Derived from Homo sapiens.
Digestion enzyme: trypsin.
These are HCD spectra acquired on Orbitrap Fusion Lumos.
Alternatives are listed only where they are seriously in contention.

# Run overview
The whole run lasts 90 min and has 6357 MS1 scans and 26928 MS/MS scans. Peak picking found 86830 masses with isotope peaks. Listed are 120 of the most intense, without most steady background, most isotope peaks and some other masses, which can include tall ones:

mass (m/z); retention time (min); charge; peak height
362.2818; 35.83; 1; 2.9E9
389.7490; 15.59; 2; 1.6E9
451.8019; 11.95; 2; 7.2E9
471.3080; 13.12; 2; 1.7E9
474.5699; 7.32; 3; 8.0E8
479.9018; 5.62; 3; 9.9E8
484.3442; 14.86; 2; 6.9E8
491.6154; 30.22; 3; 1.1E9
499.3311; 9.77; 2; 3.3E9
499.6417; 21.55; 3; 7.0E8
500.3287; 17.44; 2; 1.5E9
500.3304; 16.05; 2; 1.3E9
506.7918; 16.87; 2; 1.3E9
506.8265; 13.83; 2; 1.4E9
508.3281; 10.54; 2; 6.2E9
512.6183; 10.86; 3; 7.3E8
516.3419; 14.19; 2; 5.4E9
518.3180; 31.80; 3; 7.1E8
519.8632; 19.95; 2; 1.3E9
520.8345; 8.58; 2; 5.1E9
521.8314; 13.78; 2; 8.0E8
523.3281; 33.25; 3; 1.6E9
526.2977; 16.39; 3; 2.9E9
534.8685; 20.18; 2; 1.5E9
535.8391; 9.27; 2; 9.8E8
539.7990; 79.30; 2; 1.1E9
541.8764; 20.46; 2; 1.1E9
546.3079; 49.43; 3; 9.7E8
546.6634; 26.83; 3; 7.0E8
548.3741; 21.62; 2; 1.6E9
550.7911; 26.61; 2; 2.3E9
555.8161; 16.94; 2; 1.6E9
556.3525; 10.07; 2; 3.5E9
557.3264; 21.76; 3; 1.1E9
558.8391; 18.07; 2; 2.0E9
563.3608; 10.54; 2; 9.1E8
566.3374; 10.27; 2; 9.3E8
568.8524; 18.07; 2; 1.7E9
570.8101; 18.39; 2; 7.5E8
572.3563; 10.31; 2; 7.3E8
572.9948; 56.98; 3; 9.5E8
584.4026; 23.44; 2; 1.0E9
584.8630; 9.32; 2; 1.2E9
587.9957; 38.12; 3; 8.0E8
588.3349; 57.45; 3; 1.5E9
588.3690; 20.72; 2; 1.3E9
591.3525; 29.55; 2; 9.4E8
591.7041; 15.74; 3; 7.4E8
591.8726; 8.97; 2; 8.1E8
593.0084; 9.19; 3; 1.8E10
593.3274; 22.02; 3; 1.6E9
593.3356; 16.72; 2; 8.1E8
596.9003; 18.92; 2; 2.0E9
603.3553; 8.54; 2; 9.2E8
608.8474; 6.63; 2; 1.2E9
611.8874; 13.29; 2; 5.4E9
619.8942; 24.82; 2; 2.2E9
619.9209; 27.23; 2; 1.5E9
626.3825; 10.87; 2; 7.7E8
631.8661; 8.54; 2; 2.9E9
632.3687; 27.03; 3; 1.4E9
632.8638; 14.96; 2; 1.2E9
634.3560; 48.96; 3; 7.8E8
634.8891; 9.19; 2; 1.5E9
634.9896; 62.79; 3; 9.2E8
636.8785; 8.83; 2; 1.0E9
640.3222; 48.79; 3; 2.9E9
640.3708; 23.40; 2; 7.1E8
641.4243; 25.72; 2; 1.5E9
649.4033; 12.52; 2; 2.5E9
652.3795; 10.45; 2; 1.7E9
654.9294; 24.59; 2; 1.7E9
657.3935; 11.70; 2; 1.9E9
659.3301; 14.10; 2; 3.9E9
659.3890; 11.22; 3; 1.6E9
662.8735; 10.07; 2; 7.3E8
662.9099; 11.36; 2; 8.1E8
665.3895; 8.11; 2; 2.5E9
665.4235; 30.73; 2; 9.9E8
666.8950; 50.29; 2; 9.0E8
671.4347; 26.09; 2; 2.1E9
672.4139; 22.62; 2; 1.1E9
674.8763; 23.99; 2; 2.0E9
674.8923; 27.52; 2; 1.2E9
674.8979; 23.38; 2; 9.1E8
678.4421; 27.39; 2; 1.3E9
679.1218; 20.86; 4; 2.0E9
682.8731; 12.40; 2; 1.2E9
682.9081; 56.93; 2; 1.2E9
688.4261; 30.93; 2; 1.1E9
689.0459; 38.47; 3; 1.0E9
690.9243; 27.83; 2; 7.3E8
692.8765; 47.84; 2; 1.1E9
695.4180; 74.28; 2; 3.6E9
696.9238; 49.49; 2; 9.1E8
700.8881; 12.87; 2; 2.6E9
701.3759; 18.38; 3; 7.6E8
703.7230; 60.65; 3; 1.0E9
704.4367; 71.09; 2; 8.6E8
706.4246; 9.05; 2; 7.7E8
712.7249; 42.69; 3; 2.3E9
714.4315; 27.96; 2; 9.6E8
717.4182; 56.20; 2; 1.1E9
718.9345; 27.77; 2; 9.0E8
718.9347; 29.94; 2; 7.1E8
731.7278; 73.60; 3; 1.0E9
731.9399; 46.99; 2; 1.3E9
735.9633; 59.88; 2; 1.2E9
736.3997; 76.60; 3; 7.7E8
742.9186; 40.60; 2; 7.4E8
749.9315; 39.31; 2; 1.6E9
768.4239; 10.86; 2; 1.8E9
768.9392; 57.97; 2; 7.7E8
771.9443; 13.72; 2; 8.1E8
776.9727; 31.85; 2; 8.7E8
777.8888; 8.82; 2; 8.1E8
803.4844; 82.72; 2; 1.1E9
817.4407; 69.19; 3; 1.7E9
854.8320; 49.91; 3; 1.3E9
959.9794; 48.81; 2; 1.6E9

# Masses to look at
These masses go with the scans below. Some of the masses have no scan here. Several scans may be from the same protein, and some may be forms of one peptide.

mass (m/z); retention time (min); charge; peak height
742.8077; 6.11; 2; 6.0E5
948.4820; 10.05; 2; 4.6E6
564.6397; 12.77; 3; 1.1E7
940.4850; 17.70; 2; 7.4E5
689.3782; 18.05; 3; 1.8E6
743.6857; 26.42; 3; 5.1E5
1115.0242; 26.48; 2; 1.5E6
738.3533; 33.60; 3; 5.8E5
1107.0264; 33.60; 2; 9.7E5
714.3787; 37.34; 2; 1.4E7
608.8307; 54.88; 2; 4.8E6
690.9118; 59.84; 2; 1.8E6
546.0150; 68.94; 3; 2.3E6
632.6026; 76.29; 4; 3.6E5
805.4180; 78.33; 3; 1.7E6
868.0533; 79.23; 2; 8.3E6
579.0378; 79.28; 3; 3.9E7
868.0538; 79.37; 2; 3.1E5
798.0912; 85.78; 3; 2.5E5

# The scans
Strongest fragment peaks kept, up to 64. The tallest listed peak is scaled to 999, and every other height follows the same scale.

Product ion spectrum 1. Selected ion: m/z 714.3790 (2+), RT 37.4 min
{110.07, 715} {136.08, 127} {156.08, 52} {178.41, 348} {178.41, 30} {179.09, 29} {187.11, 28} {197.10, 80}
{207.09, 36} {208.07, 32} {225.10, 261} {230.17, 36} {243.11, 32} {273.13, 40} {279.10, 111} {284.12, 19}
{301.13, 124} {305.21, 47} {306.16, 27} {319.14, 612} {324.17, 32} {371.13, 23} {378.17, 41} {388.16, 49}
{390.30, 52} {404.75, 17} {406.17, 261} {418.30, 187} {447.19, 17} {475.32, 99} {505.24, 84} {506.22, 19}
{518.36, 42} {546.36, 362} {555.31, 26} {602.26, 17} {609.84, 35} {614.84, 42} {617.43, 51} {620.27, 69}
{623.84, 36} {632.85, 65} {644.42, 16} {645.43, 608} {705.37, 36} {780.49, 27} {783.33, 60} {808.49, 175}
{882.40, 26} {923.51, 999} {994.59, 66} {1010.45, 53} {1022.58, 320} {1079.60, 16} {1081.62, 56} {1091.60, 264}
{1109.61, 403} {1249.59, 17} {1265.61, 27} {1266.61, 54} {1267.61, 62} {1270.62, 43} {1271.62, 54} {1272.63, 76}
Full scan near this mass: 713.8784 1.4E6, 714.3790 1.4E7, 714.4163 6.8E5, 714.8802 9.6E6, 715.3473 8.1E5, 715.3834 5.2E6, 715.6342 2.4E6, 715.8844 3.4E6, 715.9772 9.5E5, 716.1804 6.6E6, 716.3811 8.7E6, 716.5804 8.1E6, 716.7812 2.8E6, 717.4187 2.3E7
Interpreted peaks:
y2 319.14
y3 406.17
y4 505.24
y5 620.27
y6 783.33
y7 882.40
y9 1010.45
b1 418.30
b2 475.32
b3 546.36
b4 645.43
b5 808.49
b6 923.51
b7 1022.58
b8 1109.61
b9^2 623.84
y2-H2O 301.13
y3-H2O 388.16
y5-H2O 602.26
b8-H2O 1091.60
b9-H2O^2 614.84
a1 390.30
a3 518.36
a4 617.43
a5 780.49
a7 994.59
a8 1081.62
parent-H2O^2 705.37
int VS 187.11
int SH-CO 197.10
int SH-H2O 207.09
int SH 225.10
int YD 279.10
int VSH-H2O 306.16
int VSH 324.17
int VYD 378.17
H immonium 110.07
Y immonium 136.08
intact tag 305.21
Proposed peptides:
  [+304.2071]-LGAVYDVSHY, probability 99%
Source protein: Leucine-rich PPR motif-containing protein, mitochondrial (LRPPRC, P42704)

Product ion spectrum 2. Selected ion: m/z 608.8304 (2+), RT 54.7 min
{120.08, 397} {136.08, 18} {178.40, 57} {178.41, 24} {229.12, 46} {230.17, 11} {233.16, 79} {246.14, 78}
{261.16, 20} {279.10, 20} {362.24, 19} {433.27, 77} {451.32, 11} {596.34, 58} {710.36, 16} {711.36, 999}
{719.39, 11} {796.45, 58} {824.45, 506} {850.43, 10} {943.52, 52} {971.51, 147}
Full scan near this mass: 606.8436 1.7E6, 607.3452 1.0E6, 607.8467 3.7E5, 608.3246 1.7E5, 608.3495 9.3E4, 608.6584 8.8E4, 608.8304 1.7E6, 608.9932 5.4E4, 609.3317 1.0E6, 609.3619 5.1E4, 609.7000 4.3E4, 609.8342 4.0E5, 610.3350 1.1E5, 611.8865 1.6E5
Interpreted peaks:
y2 246.14
b1 362.24
b2 433.27
b3 596.34
b4 711.36
b5 824.45
b6 971.51
y2-NH3 229.12
a5 796.45
a6 943.52
int IF-CO 233.16
int IF 261.16
int YD 279.10
F immonium 120.08
Y immonium 136.08
Proposed peptides:
  [+304.2071]-GAYDIFLN, probability 99%
Source protein: Leucine-rich PPR motif-containing protein, mitochondrial (LRPPRC, P42704)

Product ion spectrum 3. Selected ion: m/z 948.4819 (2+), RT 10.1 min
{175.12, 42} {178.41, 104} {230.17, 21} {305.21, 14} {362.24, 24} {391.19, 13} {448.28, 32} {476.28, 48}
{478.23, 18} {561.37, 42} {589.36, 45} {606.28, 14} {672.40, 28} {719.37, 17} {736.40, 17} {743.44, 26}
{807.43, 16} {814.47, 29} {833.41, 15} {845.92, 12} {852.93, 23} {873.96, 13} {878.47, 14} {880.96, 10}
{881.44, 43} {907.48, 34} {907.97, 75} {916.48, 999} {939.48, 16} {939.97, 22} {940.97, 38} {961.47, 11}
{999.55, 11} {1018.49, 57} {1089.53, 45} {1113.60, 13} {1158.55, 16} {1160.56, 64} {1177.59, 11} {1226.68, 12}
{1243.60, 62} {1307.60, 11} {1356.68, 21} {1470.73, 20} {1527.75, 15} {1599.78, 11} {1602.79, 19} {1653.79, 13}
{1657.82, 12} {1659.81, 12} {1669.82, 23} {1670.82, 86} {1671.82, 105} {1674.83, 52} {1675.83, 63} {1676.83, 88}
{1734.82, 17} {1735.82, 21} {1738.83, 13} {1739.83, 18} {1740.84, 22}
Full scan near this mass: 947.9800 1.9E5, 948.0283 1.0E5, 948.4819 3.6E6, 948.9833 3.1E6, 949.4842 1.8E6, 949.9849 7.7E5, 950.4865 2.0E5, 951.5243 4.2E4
Interpreted peaks:
y1 175.12
y3 391.19
y4 478.23
y5 606.28
y6 719.37
y7 833.41
y8 961.47
y9 1018.49
y10 1089.53
y11 1160.56
y12 1307.60
b1 362.24
b2 476.28
b3 589.36
b4 736.40
b5 807.43
b6 878.47
b9 1177.59
y12-CH4SO 1243.60
y13-CH4SO 1356.68
y14-CH4SO 1470.73
b4-CH4SO 672.40
b5-CH4SO 743.44
b6-CH4SO 814.47
b8-CH4SO 999.55
b9-CH4SO 1113.60
b10-CH4SO 1226.68
a2 448.28
a3 561.37
parent-CH4SO^2 916.48
parent-H2O^2 939.48
parent-NH3^2 939.97
intact tag 305.21
Proposed peptides:
  [+304.2071]-GNLM[+15.9949]AAGQNLQSSER, probability 99%
Source protein: PAX-interacting protein 1 (PAXIP1, Q6ZW49)

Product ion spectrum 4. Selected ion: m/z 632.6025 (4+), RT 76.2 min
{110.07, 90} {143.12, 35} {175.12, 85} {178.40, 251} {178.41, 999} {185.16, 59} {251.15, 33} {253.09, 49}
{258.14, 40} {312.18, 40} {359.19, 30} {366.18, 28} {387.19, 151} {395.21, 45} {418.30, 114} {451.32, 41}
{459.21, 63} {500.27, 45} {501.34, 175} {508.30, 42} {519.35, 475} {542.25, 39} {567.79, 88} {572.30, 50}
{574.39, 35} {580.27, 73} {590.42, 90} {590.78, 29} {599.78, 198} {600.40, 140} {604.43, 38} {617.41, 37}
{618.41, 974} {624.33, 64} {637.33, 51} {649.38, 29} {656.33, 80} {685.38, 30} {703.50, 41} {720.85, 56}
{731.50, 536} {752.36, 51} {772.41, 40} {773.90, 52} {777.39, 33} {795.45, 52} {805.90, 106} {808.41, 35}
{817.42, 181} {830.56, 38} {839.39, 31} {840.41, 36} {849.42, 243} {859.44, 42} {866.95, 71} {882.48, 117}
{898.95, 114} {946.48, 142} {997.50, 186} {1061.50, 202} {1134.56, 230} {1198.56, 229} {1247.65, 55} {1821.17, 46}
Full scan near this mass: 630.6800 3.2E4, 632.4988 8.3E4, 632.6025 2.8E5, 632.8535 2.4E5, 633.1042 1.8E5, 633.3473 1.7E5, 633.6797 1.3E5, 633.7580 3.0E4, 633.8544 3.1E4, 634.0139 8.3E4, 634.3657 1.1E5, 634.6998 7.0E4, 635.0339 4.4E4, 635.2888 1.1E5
Interpreted peaks:
y1 175.12
y2 312.18
y3 459.21
y4 572.30
y5 685.38
y6 772.41
y6^3 258.14
y7 859.44
y8 946.48
y9 1061.50
y10 1198.56
y10^2 599.78
y11^2 656.33
y12^2 720.85
y13^2 777.39
y14^2 805.90
y15^2 849.42
y16^2 898.95
y17^3 637.33
b1 418.30
b2 519.35
b3 618.41
b4 731.50
b5 830.56
y3-CH4SO 395.21
y4-CH4SO 508.30
y7-CH4SO 795.45
y8-CH4SO 882.48
y9-CH4SO 997.50
y10-CH4SO 1134.56
y10-CH4SO^2 567.79
y10-H2O^2 590.78
y11-CH4SO 1247.65
y11-CH4SO^2 624.33
y14-CH4SO^2 773.90
y15-CH4SO^2 817.42
y15-H2O^2 840.41
y16-CH4SO^2 866.95
b2-H2O 501.34
b3-H2O 600.40
a3 590.42
a4 703.50
int IH 251.15
int HD 253.09
int IHD 366.18
int SGLE 387.19
H immonium 110.07
Proposed peptides:
  [+304.2071]-LTVLVSGLEIHDSSSLLM[+15.9949]HR, probability 99%
Source protein: Synaptosomal-associated protein 47 (SNAP47, Q5SQN1)

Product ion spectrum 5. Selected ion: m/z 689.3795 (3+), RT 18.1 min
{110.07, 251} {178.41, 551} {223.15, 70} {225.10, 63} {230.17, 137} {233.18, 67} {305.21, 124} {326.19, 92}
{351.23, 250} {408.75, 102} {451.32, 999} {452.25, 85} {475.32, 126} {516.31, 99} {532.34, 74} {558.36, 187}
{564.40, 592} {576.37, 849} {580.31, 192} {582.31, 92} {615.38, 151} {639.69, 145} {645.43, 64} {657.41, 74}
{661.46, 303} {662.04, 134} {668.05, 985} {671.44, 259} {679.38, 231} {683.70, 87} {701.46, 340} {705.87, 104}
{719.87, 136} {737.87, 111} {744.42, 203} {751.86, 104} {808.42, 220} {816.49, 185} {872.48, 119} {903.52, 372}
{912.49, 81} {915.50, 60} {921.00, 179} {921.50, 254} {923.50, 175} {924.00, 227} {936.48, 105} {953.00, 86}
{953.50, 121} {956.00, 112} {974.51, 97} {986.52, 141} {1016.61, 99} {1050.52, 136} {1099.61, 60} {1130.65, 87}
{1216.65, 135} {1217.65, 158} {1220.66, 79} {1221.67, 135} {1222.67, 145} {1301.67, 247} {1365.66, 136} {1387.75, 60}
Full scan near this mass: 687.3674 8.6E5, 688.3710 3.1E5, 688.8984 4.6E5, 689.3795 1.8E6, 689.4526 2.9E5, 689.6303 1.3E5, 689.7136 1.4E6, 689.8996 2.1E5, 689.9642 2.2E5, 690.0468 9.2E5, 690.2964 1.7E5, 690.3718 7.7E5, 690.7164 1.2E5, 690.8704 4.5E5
Interpreted peaks:
y1 451.32
y2 564.40
y3 701.46
y3^2 351.23
y4 816.49
y4^2 408.75
y5 903.52
y6 1016.61
y7 1130.65
y9 1387.75
b1 452.25
b2 580.31
b3 679.38
b4 808.42
b5 936.48
b6 1050.52
b9 1365.66
b10^2 751.86
b2-CH4SO 516.31
b3-CH4SO 615.38
b4-CH4SO 744.42
b5-CH4SO 872.48
b6-CH4SO 986.52
b7-CH4SO 1099.61
b9-CH4SO 1301.67
parent-CH4SO^3 668.05
parent-NH3^3 683.70
H immonium 110.07
intact tag 305.21
Proposed peptides:
  [+304.2071]-M[+15.9949]QVEQNLSDHIK[+304.2071], probability 99%
Source protein: Lysine-specific demethylase 4C (KDM4C, Q9H3R0)

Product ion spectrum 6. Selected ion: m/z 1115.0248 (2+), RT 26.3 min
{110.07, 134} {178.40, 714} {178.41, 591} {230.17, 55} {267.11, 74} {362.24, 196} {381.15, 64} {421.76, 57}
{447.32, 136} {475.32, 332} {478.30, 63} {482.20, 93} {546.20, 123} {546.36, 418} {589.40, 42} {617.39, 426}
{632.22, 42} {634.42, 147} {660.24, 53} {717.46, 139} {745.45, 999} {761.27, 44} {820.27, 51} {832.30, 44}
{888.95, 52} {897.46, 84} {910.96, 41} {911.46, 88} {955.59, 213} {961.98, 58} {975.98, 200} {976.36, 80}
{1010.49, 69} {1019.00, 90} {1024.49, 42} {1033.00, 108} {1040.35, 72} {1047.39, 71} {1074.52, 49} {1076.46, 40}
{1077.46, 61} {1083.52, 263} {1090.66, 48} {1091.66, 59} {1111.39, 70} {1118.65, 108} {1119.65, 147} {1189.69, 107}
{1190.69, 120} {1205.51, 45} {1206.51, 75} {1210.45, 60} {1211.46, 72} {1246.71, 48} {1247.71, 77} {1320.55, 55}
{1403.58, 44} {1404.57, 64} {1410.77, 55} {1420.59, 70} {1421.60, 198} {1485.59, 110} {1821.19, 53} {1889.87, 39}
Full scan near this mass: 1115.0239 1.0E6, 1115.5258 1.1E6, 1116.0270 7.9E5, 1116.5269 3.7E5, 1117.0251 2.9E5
Interpreted peaks:
y4 546.20
y5 660.24
y6 820.27
y8 1040.35
y9 1111.39
b1 362.24
b2 475.32
b3 546.36
b4 617.39
b5 745.45
b7 955.59
b8 1118.65
b9 1189.69
b10 1246.71
b14^2 910.96
y4-CH4SO 482.20
y8-CH4SO 976.36
y9-CH4SO 1047.39
y10-CH4SO 1210.45
y12-CH4SO 1420.59
a2 447.32
a4 589.40
a5 717.46
a8 1090.66
int HE 267.11
int NHE 381.15
H immonium 110.07
b14^2 M+1 911.46
a8 M+1 1091.66
b8 M+1 1119.65
b9 M+1 1190.69
y10-CH4SO M+1 1211.46
Proposed peptides:
  [+304.2071]-GIAAQPLYAGYC[+57.0215]NHENM[+15.9949], probability 99%
Source protein: Beta-hexosaminidase subunit beta (HEXB, P07686)

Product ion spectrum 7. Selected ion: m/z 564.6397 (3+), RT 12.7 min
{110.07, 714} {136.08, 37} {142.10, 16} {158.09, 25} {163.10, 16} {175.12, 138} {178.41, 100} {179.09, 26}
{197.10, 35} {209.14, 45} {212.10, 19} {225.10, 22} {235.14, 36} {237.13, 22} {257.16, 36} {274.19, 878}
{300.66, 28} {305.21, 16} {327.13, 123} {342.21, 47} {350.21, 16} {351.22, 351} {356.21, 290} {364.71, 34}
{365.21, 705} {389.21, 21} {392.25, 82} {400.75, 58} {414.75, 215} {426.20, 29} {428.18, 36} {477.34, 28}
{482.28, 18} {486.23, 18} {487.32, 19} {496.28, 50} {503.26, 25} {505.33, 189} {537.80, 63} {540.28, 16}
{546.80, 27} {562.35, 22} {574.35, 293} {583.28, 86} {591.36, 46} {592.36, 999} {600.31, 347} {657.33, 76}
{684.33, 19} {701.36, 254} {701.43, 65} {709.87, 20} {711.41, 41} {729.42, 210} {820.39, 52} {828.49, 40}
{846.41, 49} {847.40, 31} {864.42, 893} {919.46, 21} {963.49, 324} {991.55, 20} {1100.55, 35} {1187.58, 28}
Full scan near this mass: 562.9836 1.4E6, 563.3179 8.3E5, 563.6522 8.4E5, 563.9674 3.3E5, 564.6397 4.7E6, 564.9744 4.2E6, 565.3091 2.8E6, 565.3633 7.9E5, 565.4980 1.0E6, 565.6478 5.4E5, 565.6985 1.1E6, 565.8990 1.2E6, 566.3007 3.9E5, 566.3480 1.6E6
Interpreted peaks:
y1 175.12
y2 274.19
y3 389.21
y4 503.26
y5 600.31
y5^2 300.66
y6 701.36
y7 864.42
y8 963.49
y9 1100.55
y10 1187.58
b1 392.25
b2 505.33
b3 592.36
b4 729.42
b4^2 365.21
b5 828.49
b5^2 414.75
b6 991.55
b6^2 496.28
b7^2 546.80
b10^2 709.87
y1-NH3 158.09
y2-NH3 257.16
y4-NH3 486.23
y5-NH3 583.28
y6-NH3 684.33
y7-H2O 846.41
y7-NH3 847.40
b2-H2O 487.32
b3-H2O 574.35
b4-H2O 711.41
b4-H2O^2 356.21
b7-H2O^2 537.80
a2 477.34
a4 701.43
int SH-CO 197.10
int HV-CO 209.14
int PN 212.10
int SH 225.10
int HV 237.13
int PND 327.13
int PNDV 426.20
int TPND 428.18
H immonium 110.07
Y immonium 136.08
intact tag 305.21
Proposed peptides:
  [+304.2071]-SLSHVYTPNDVR, probability 99%
Source protein: Beta-hexosaminidase subunit beta (HEXB, P07686)

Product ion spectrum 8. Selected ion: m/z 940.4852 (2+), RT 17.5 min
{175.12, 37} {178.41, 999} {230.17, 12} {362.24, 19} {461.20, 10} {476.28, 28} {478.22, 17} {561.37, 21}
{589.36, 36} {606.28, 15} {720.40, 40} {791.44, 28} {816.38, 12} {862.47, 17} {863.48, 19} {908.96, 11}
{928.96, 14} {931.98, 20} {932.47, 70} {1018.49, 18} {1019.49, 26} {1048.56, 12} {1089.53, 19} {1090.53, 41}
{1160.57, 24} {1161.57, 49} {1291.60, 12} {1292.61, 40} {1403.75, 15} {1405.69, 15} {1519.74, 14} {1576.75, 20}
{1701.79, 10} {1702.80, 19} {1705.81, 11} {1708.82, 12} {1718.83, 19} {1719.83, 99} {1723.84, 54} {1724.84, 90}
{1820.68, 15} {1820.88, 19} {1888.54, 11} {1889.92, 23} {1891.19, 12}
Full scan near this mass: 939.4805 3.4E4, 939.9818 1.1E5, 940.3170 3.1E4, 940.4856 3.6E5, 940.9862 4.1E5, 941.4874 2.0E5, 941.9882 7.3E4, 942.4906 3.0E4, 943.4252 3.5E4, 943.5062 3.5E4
Compared with scan 3, this peptide measures about 15.99 Da lighter. Shared peaks include that scan's b2, b3, y1, y4, y5, y9, y10 and y11. Shifted by that mass: scan 3's b4 to 720.40, b5 to 791.44, b6 to 862.47, y12 to 1291.60.
Interpreted peaks:
y1 175.12
y4 478.22
y5 606.28
y9 1018.49
y10 1089.53
y11 1160.57
y12 1291.60
b1 362.24
b2 476.28
b3 589.36
b4 720.40
b5 791.44
b6 862.47
y4-NH3 461.20
y7-NH3 816.38
a3 561.37
b6 M+1 863.48
Proposed peptides:
  [+304.2071]-GNLMAAGQNLQSSER, probability 99%
Source protein: PAX-interacting protein 1 (PAXIP1, Q6ZW49)

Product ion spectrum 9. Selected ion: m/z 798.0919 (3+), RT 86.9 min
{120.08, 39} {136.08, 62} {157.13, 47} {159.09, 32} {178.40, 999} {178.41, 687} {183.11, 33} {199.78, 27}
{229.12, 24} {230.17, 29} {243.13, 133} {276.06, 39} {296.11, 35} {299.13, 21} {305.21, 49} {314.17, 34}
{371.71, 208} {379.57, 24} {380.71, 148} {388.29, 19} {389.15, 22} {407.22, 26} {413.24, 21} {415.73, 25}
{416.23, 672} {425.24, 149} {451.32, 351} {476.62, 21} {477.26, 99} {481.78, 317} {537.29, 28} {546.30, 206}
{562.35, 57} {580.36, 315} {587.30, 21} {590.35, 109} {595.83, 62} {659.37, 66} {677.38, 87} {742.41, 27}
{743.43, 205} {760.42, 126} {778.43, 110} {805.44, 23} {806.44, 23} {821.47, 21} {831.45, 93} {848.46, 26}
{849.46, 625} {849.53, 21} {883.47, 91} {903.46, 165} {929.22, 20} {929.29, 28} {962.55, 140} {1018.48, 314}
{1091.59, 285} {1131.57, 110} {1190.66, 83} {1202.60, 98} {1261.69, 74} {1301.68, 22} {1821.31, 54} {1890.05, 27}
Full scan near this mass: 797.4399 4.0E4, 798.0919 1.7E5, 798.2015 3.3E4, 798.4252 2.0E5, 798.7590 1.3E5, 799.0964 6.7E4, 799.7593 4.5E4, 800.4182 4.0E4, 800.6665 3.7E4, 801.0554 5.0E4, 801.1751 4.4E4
Interpreted peaks:
y1 451.32
y2 580.36
y3 743.43
y4 903.46
y5 1018.48
y6 1131.57
y7 1202.60
y8 1301.68
b2 477.26
b3 590.35
b4 677.38
b5 778.43
b6 849.46
b7 962.55
b8 1091.59
b9 1190.66
b10 1261.69
b4-H2O 659.37
b5-H2O 760.42
b6-H2O 831.45
a3 562.35
a6 821.47
int DL 229.12
int LE 243.13
int DC[+57.0215] 276.06
int ALE 314.17
int IDC[+57.0215] 389.15
int ALEV 413.24
Y immonium 136.08
intact tag 305.21
Proposed peptides:
  [+304.2071]-GDLSTALEVAIDC[+57.0215]YEK[+304.2071], probability 99%
Source protein: Leucine-rich PPR motif-containing protein, mitochondrial (LRPPRC, P42704)

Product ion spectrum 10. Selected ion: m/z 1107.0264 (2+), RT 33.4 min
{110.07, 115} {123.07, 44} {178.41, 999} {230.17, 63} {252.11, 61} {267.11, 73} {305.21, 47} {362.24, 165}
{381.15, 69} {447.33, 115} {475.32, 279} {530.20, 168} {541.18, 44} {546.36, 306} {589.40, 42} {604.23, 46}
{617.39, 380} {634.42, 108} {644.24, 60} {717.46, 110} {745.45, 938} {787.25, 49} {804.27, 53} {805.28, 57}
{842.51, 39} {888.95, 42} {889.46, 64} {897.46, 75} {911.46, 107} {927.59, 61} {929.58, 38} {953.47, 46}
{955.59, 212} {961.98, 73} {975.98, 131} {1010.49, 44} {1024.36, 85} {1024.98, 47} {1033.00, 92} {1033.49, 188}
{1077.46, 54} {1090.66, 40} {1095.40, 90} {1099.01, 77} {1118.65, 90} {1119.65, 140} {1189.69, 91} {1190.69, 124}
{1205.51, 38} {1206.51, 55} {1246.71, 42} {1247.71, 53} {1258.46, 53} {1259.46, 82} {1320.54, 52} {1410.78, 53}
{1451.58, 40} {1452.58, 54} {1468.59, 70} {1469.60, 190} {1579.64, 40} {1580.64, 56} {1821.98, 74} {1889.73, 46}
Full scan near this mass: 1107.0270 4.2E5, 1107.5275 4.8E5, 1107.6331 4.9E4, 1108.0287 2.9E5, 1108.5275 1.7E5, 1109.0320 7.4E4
Against scan 6, this peptide measures about 16.00 Da lighter. Recurring here: scan 6's b2, b3, b4, b5, b7, b8, b9 and b10. Shifted by that mass: that scan's y4 to 530.20, y5 to 644.24, y6 to 804.27, y8 to 1024.36, y9 to 1095.40.
Interpreted peaks:
y4 530.20
y5 644.24
y6 804.27
y8 1024.36
y9 1095.40
y10 1258.46
y12 1468.59
b1 362.24
b2 475.32
b3 546.36
b4 617.39
b5 745.45
b6 842.51
b7 955.59
b8 1118.65
b9 1189.69
b10 1246.71
y6-NH3 787.25
y12-NH3 1451.58
y13-NH3 1579.64
a2 447.33
a4 589.40
a5 717.46
a7 927.59
a8 1090.66
int NH 252.11
int HE 267.11
int NHE 381.15
int C[+57.0215]NHE 541.18
H immonium 110.07
intact tag 305.21
b9 M+1 1190.69
b10 M+1 1247.71
y12-NH3 M+1 1452.58
y13-NH3 M+1 1580.64
Proposed peptides:
  [+304.2071]-GIAAQPLYAGYC[+57.0215]NHENM, probability 99%
Source protein: Beta-hexosaminidase subunit beta (HEXB, P07686)

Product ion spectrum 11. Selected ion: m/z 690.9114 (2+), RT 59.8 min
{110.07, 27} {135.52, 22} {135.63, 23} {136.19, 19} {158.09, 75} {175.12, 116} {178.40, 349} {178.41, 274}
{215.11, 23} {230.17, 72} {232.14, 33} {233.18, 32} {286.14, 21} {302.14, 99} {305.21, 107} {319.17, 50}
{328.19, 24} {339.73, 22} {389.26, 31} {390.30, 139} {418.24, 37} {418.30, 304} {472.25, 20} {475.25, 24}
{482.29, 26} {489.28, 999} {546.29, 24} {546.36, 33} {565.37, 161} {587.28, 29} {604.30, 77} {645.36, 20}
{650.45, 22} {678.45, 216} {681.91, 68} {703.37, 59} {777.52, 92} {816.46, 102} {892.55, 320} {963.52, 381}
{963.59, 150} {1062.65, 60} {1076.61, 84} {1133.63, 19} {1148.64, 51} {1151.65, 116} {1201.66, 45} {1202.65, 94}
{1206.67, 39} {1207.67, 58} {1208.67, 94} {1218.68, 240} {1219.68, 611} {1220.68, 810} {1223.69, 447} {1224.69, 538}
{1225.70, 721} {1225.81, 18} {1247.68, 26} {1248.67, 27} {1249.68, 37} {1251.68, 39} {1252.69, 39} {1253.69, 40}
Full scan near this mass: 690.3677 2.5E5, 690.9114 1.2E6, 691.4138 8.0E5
Interpreted peaks:
y1 175.12
y2 232.14
y3 319.17
y4 418.24
y5 489.28
y6 604.30
y7 703.37
y8 816.46
y9 963.52
b1 418.30
b2 565.37
b3 678.45
b4 777.52
b5 892.55
b6 963.59
b7 1062.65
y1-NH3 158.09
y2-NH3 215.11
y3-NH3 302.14
y5-NH3 472.25
y6-NH3 587.28
a1 390.30
a3 650.45
parent-H2O^2 681.91
int VDA 286.14
int LVD 328.19
int FLVD 475.25
intact tag 305.21
Proposed peptides:
  [+304.2071]-IFLVDAVSGR, probability 99%
Source protein: Meckelin (TMEM67, Q5HYA8)

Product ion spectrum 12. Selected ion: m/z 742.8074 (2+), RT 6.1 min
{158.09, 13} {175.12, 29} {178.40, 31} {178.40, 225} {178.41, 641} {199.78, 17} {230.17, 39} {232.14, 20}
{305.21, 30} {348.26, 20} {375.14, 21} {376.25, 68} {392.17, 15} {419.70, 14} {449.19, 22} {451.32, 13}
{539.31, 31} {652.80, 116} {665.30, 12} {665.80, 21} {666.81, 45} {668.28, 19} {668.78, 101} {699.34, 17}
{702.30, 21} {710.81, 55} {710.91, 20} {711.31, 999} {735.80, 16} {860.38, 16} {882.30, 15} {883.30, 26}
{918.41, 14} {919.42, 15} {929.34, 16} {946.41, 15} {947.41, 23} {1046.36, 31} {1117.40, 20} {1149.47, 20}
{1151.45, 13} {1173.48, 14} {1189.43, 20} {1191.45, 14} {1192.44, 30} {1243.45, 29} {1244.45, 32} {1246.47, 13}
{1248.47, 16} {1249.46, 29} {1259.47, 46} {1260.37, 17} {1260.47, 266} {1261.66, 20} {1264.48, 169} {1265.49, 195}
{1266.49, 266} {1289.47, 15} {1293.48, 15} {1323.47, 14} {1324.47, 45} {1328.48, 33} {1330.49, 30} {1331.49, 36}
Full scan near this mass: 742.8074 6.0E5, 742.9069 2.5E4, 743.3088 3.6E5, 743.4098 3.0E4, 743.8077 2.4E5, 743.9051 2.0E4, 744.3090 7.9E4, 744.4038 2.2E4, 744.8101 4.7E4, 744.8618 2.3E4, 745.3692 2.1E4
Interpreted peaks:
y1 175.12
y2 232.14
y3 392.17
b1 376.25
b2 539.31
b3 699.34
b5 946.41
y1-NH3 158.09
y3-NH3 375.14
y7-CH4SO 882.30
a1 348.26
a5 918.41
parent-CH4SO^2 710.81
intact tag 305.21
a5 M+1 919.42
Proposed peptides:
  [+304.2071]-AYC[+57.0215]C[+57.0215]SM[+15.9949]C[+57.0215]GR, probability 90%
Source protein: Zinc finger protein 362 (ZNF362, Q5T0B9)

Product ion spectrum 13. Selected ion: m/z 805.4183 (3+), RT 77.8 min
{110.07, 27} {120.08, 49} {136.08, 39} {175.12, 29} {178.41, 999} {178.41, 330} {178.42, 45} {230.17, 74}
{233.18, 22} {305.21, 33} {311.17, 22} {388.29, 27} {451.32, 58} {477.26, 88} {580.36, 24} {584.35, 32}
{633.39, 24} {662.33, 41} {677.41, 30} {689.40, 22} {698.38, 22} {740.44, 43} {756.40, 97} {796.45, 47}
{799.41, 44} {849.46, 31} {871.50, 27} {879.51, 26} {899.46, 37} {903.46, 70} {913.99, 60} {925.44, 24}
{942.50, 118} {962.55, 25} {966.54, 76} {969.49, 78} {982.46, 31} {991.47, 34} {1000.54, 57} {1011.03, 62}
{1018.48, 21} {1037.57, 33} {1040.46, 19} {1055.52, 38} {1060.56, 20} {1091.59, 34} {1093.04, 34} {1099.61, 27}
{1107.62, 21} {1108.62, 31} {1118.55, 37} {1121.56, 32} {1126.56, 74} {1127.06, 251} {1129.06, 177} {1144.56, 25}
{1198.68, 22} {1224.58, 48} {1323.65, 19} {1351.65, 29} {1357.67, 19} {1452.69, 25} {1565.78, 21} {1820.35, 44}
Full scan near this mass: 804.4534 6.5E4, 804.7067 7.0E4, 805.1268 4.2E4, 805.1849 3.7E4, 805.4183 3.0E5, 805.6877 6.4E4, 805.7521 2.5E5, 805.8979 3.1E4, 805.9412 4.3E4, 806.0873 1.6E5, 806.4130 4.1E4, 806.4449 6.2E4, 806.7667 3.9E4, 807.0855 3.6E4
Relative to scan 9, the neutral mass is about 21.98 Da heavier. Recurring here: that scan's b2, b6, b7, b8, y1, y2 and y4. Moved by the same mass: scan 9's y5 to 1040.46, y7 to 1224.58, y8 to 1323.65.
Interpreted peaks:
y1 451.32
y2 580.36
y4 903.46
y5 1040.46
y7 1224.58
y8 1323.65
y8^2 662.33
y9 1452.69
y10 1565.78
y14^2 969.49
b2 477.26
b6 849.46
b7 962.55
b8 1091.59
parent-H2O^3 799.41
Y immonium 136.08
intact tag 305.21
Proposed peptides:
  [+304.2071]-GDLSTALEVAIDC[+57.0215]YEK[+304.2071] + a sodium ion in place of a proton (+21.982 Da) (site open), probability 90%
Source protein: Leucine-rich PPR motif-containing protein, mitochondrial (LRPPRC, P42704)

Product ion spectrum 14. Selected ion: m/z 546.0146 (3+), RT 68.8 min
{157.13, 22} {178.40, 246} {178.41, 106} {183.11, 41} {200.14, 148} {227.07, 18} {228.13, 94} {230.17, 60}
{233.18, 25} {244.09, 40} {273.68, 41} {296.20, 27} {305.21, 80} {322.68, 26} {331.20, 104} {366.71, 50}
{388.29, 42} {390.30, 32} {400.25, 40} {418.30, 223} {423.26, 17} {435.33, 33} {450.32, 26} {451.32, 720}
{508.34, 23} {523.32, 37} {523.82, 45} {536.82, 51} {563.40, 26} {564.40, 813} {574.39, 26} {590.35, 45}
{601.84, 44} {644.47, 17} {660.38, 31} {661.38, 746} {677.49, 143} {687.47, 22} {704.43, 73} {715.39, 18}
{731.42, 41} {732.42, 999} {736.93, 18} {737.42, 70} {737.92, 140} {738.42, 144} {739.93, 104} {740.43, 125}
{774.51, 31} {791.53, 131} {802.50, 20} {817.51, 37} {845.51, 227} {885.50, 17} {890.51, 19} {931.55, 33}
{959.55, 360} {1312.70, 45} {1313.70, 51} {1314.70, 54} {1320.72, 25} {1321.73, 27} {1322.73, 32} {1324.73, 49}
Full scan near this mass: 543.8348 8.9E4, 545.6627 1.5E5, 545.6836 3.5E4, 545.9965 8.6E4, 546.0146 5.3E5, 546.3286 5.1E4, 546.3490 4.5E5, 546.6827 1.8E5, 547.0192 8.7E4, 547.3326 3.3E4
Interpreted peaks:
y1 451.32
y2 564.40
y3 677.49
y4 791.53
b1 418.30
b3 661.38
b4 732.42
b5 845.51
b6 959.55
y4-NH3 774.51
b4-NH3 715.39
a1 390.30
a4 704.43
a5 817.51
a6 931.55
int IN-CO 200.14
int IN 228.13
int QD 244.09
intact tag 305.21
Proposed peptides:
  [+304.2071]-LQDAINILK[+304.2071], probability 99%
Source protein: Leucine-rich PPR motif-containing protein, mitochondrial (LRPPRC, P42704)

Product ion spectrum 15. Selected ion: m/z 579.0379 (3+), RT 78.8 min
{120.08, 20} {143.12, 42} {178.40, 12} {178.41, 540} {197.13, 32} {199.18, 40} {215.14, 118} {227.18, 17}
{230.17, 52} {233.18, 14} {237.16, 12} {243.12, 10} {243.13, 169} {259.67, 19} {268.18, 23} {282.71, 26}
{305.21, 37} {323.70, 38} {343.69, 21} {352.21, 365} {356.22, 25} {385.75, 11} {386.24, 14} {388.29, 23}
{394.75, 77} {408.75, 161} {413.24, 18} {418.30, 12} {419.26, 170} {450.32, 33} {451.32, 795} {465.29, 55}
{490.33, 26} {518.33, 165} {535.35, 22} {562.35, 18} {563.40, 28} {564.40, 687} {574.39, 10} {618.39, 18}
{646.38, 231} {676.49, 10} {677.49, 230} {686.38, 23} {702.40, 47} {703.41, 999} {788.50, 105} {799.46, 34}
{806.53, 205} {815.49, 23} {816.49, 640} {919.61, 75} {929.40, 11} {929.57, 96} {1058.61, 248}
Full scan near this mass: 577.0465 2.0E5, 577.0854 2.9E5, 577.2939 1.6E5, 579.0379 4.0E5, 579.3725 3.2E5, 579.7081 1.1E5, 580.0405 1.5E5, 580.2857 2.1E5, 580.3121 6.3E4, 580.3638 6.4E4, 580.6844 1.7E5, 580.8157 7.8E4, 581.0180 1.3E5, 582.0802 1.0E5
Interpreted peaks:
y1 451.32
y2 564.40
y2^2 282.71
y3 677.49
y4 806.53
y5 919.61
b1 419.26
b2 518.33
b3 646.38
b4 703.41
b5 816.49
b6 929.57
b7 1058.61
b4-NH3 686.38
b5-NH3 799.46
a2 490.33
a3 618.39
a5 788.50
int II-CO 199.18
int IE-CO 215.14
int II 227.18
int IE 243.13
int IIE 356.22
int GIIE 413.24
intact tag 305.21
Proposed peptides:
  [+304.2071]-NVQGIIEILK[+304.2071], probability 99%
Source protein: Leucine-rich PPR motif-containing protein, mitochondrial (LRPPRC, P42704)

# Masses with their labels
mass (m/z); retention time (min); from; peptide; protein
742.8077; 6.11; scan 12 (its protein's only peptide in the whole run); [+304.2071]-AYC[+57.0215]C[+57.0215]SM[+15.9949]C[+57.0215]GR; ZNF362 (rests on one peptide)
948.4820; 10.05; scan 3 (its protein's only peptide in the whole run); [+304.2071]-GNLM[+15.9949]AAGQNLQSSER; PAXIP1 (rests on one peptide)
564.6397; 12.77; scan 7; [+304.2071]-SLSHVYTPNDVR; HEXB
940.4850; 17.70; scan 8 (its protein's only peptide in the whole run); [+304.2071]-GNLMAAGQNLQSSER; PAXIP1 (rests on one peptide)
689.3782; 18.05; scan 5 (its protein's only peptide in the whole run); [+304.2071]-M[+15.9949]QVEQNLSDHIK[+304.2071]; KDM4C (rests on one peptide)
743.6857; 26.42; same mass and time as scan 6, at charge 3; [+304.2071]-GIAAQPLYAGYC[+57.0215]NHENM[+15.9949]; HEXB
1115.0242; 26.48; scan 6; [+304.2071]-GIAAQPLYAGYC[+57.0215]NHENM[+15.9949]; HEXB
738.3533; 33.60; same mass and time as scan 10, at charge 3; [+304.2071]-GIAAQPLYAGYC[+57.0215]NHENM; HEXB
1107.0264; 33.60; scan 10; [+304.2071]-GIAAQPLYAGYC[+57.0215]NHENM; HEXB
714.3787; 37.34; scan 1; [+304.2071]-LGAVYDVSHY; LRPPRC
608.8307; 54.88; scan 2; [+304.2071]-GAYDIFLN; LRPPRC
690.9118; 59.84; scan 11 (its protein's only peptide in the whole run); [+304.2071]-IFLVDAVSGR; TMEM67 (rests on one peptide)
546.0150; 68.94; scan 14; [+304.2071]-LQDAINILK[+304.2071]; LRPPRC
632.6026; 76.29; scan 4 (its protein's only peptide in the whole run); [+304.2071]-LTVLVSGLEIHDSSSLLM[+15.9949]HR; SNAP47 (rests on one peptide)
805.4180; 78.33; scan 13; [+304.2071]-GDLSTALEVAIDC[+57.0215]YEK[+304.2071] with a sodium ion in place of a proton (+21.982 Da) (unlocalised); LRPPRC
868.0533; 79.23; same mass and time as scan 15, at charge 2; [+304.2071]-NVQGIIEILK[+304.2071]; LRPPRC
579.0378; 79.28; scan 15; [+304.2071]-NVQGIIEILK[+304.2071]; LRPPRC
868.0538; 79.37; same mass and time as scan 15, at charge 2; [+304.2071]-NVQGIIEILK[+304.2071]; LRPPRC
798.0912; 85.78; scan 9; [+304.2071]-GDLSTALEVAIDC[+57.0215]YEK[+304.2071]; LRPPRC

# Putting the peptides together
- Scans 1, 2, 9, 13, 14 and 15: 5 peptides of Leucine-rich PPR motif-containing protein, mitochondrial (LRPPRC, P42704). These scans cover residues 156-165, 454-463, 764-772, 836-851 and 1050-1057 of its 1394 residues.
- Scans 6, 7 and 10: 2 peptides of Beta-hexosaminidase subunit beta (HEXB, P07686). These scans cover residues 261-272 and 540-556 of its 556 residues.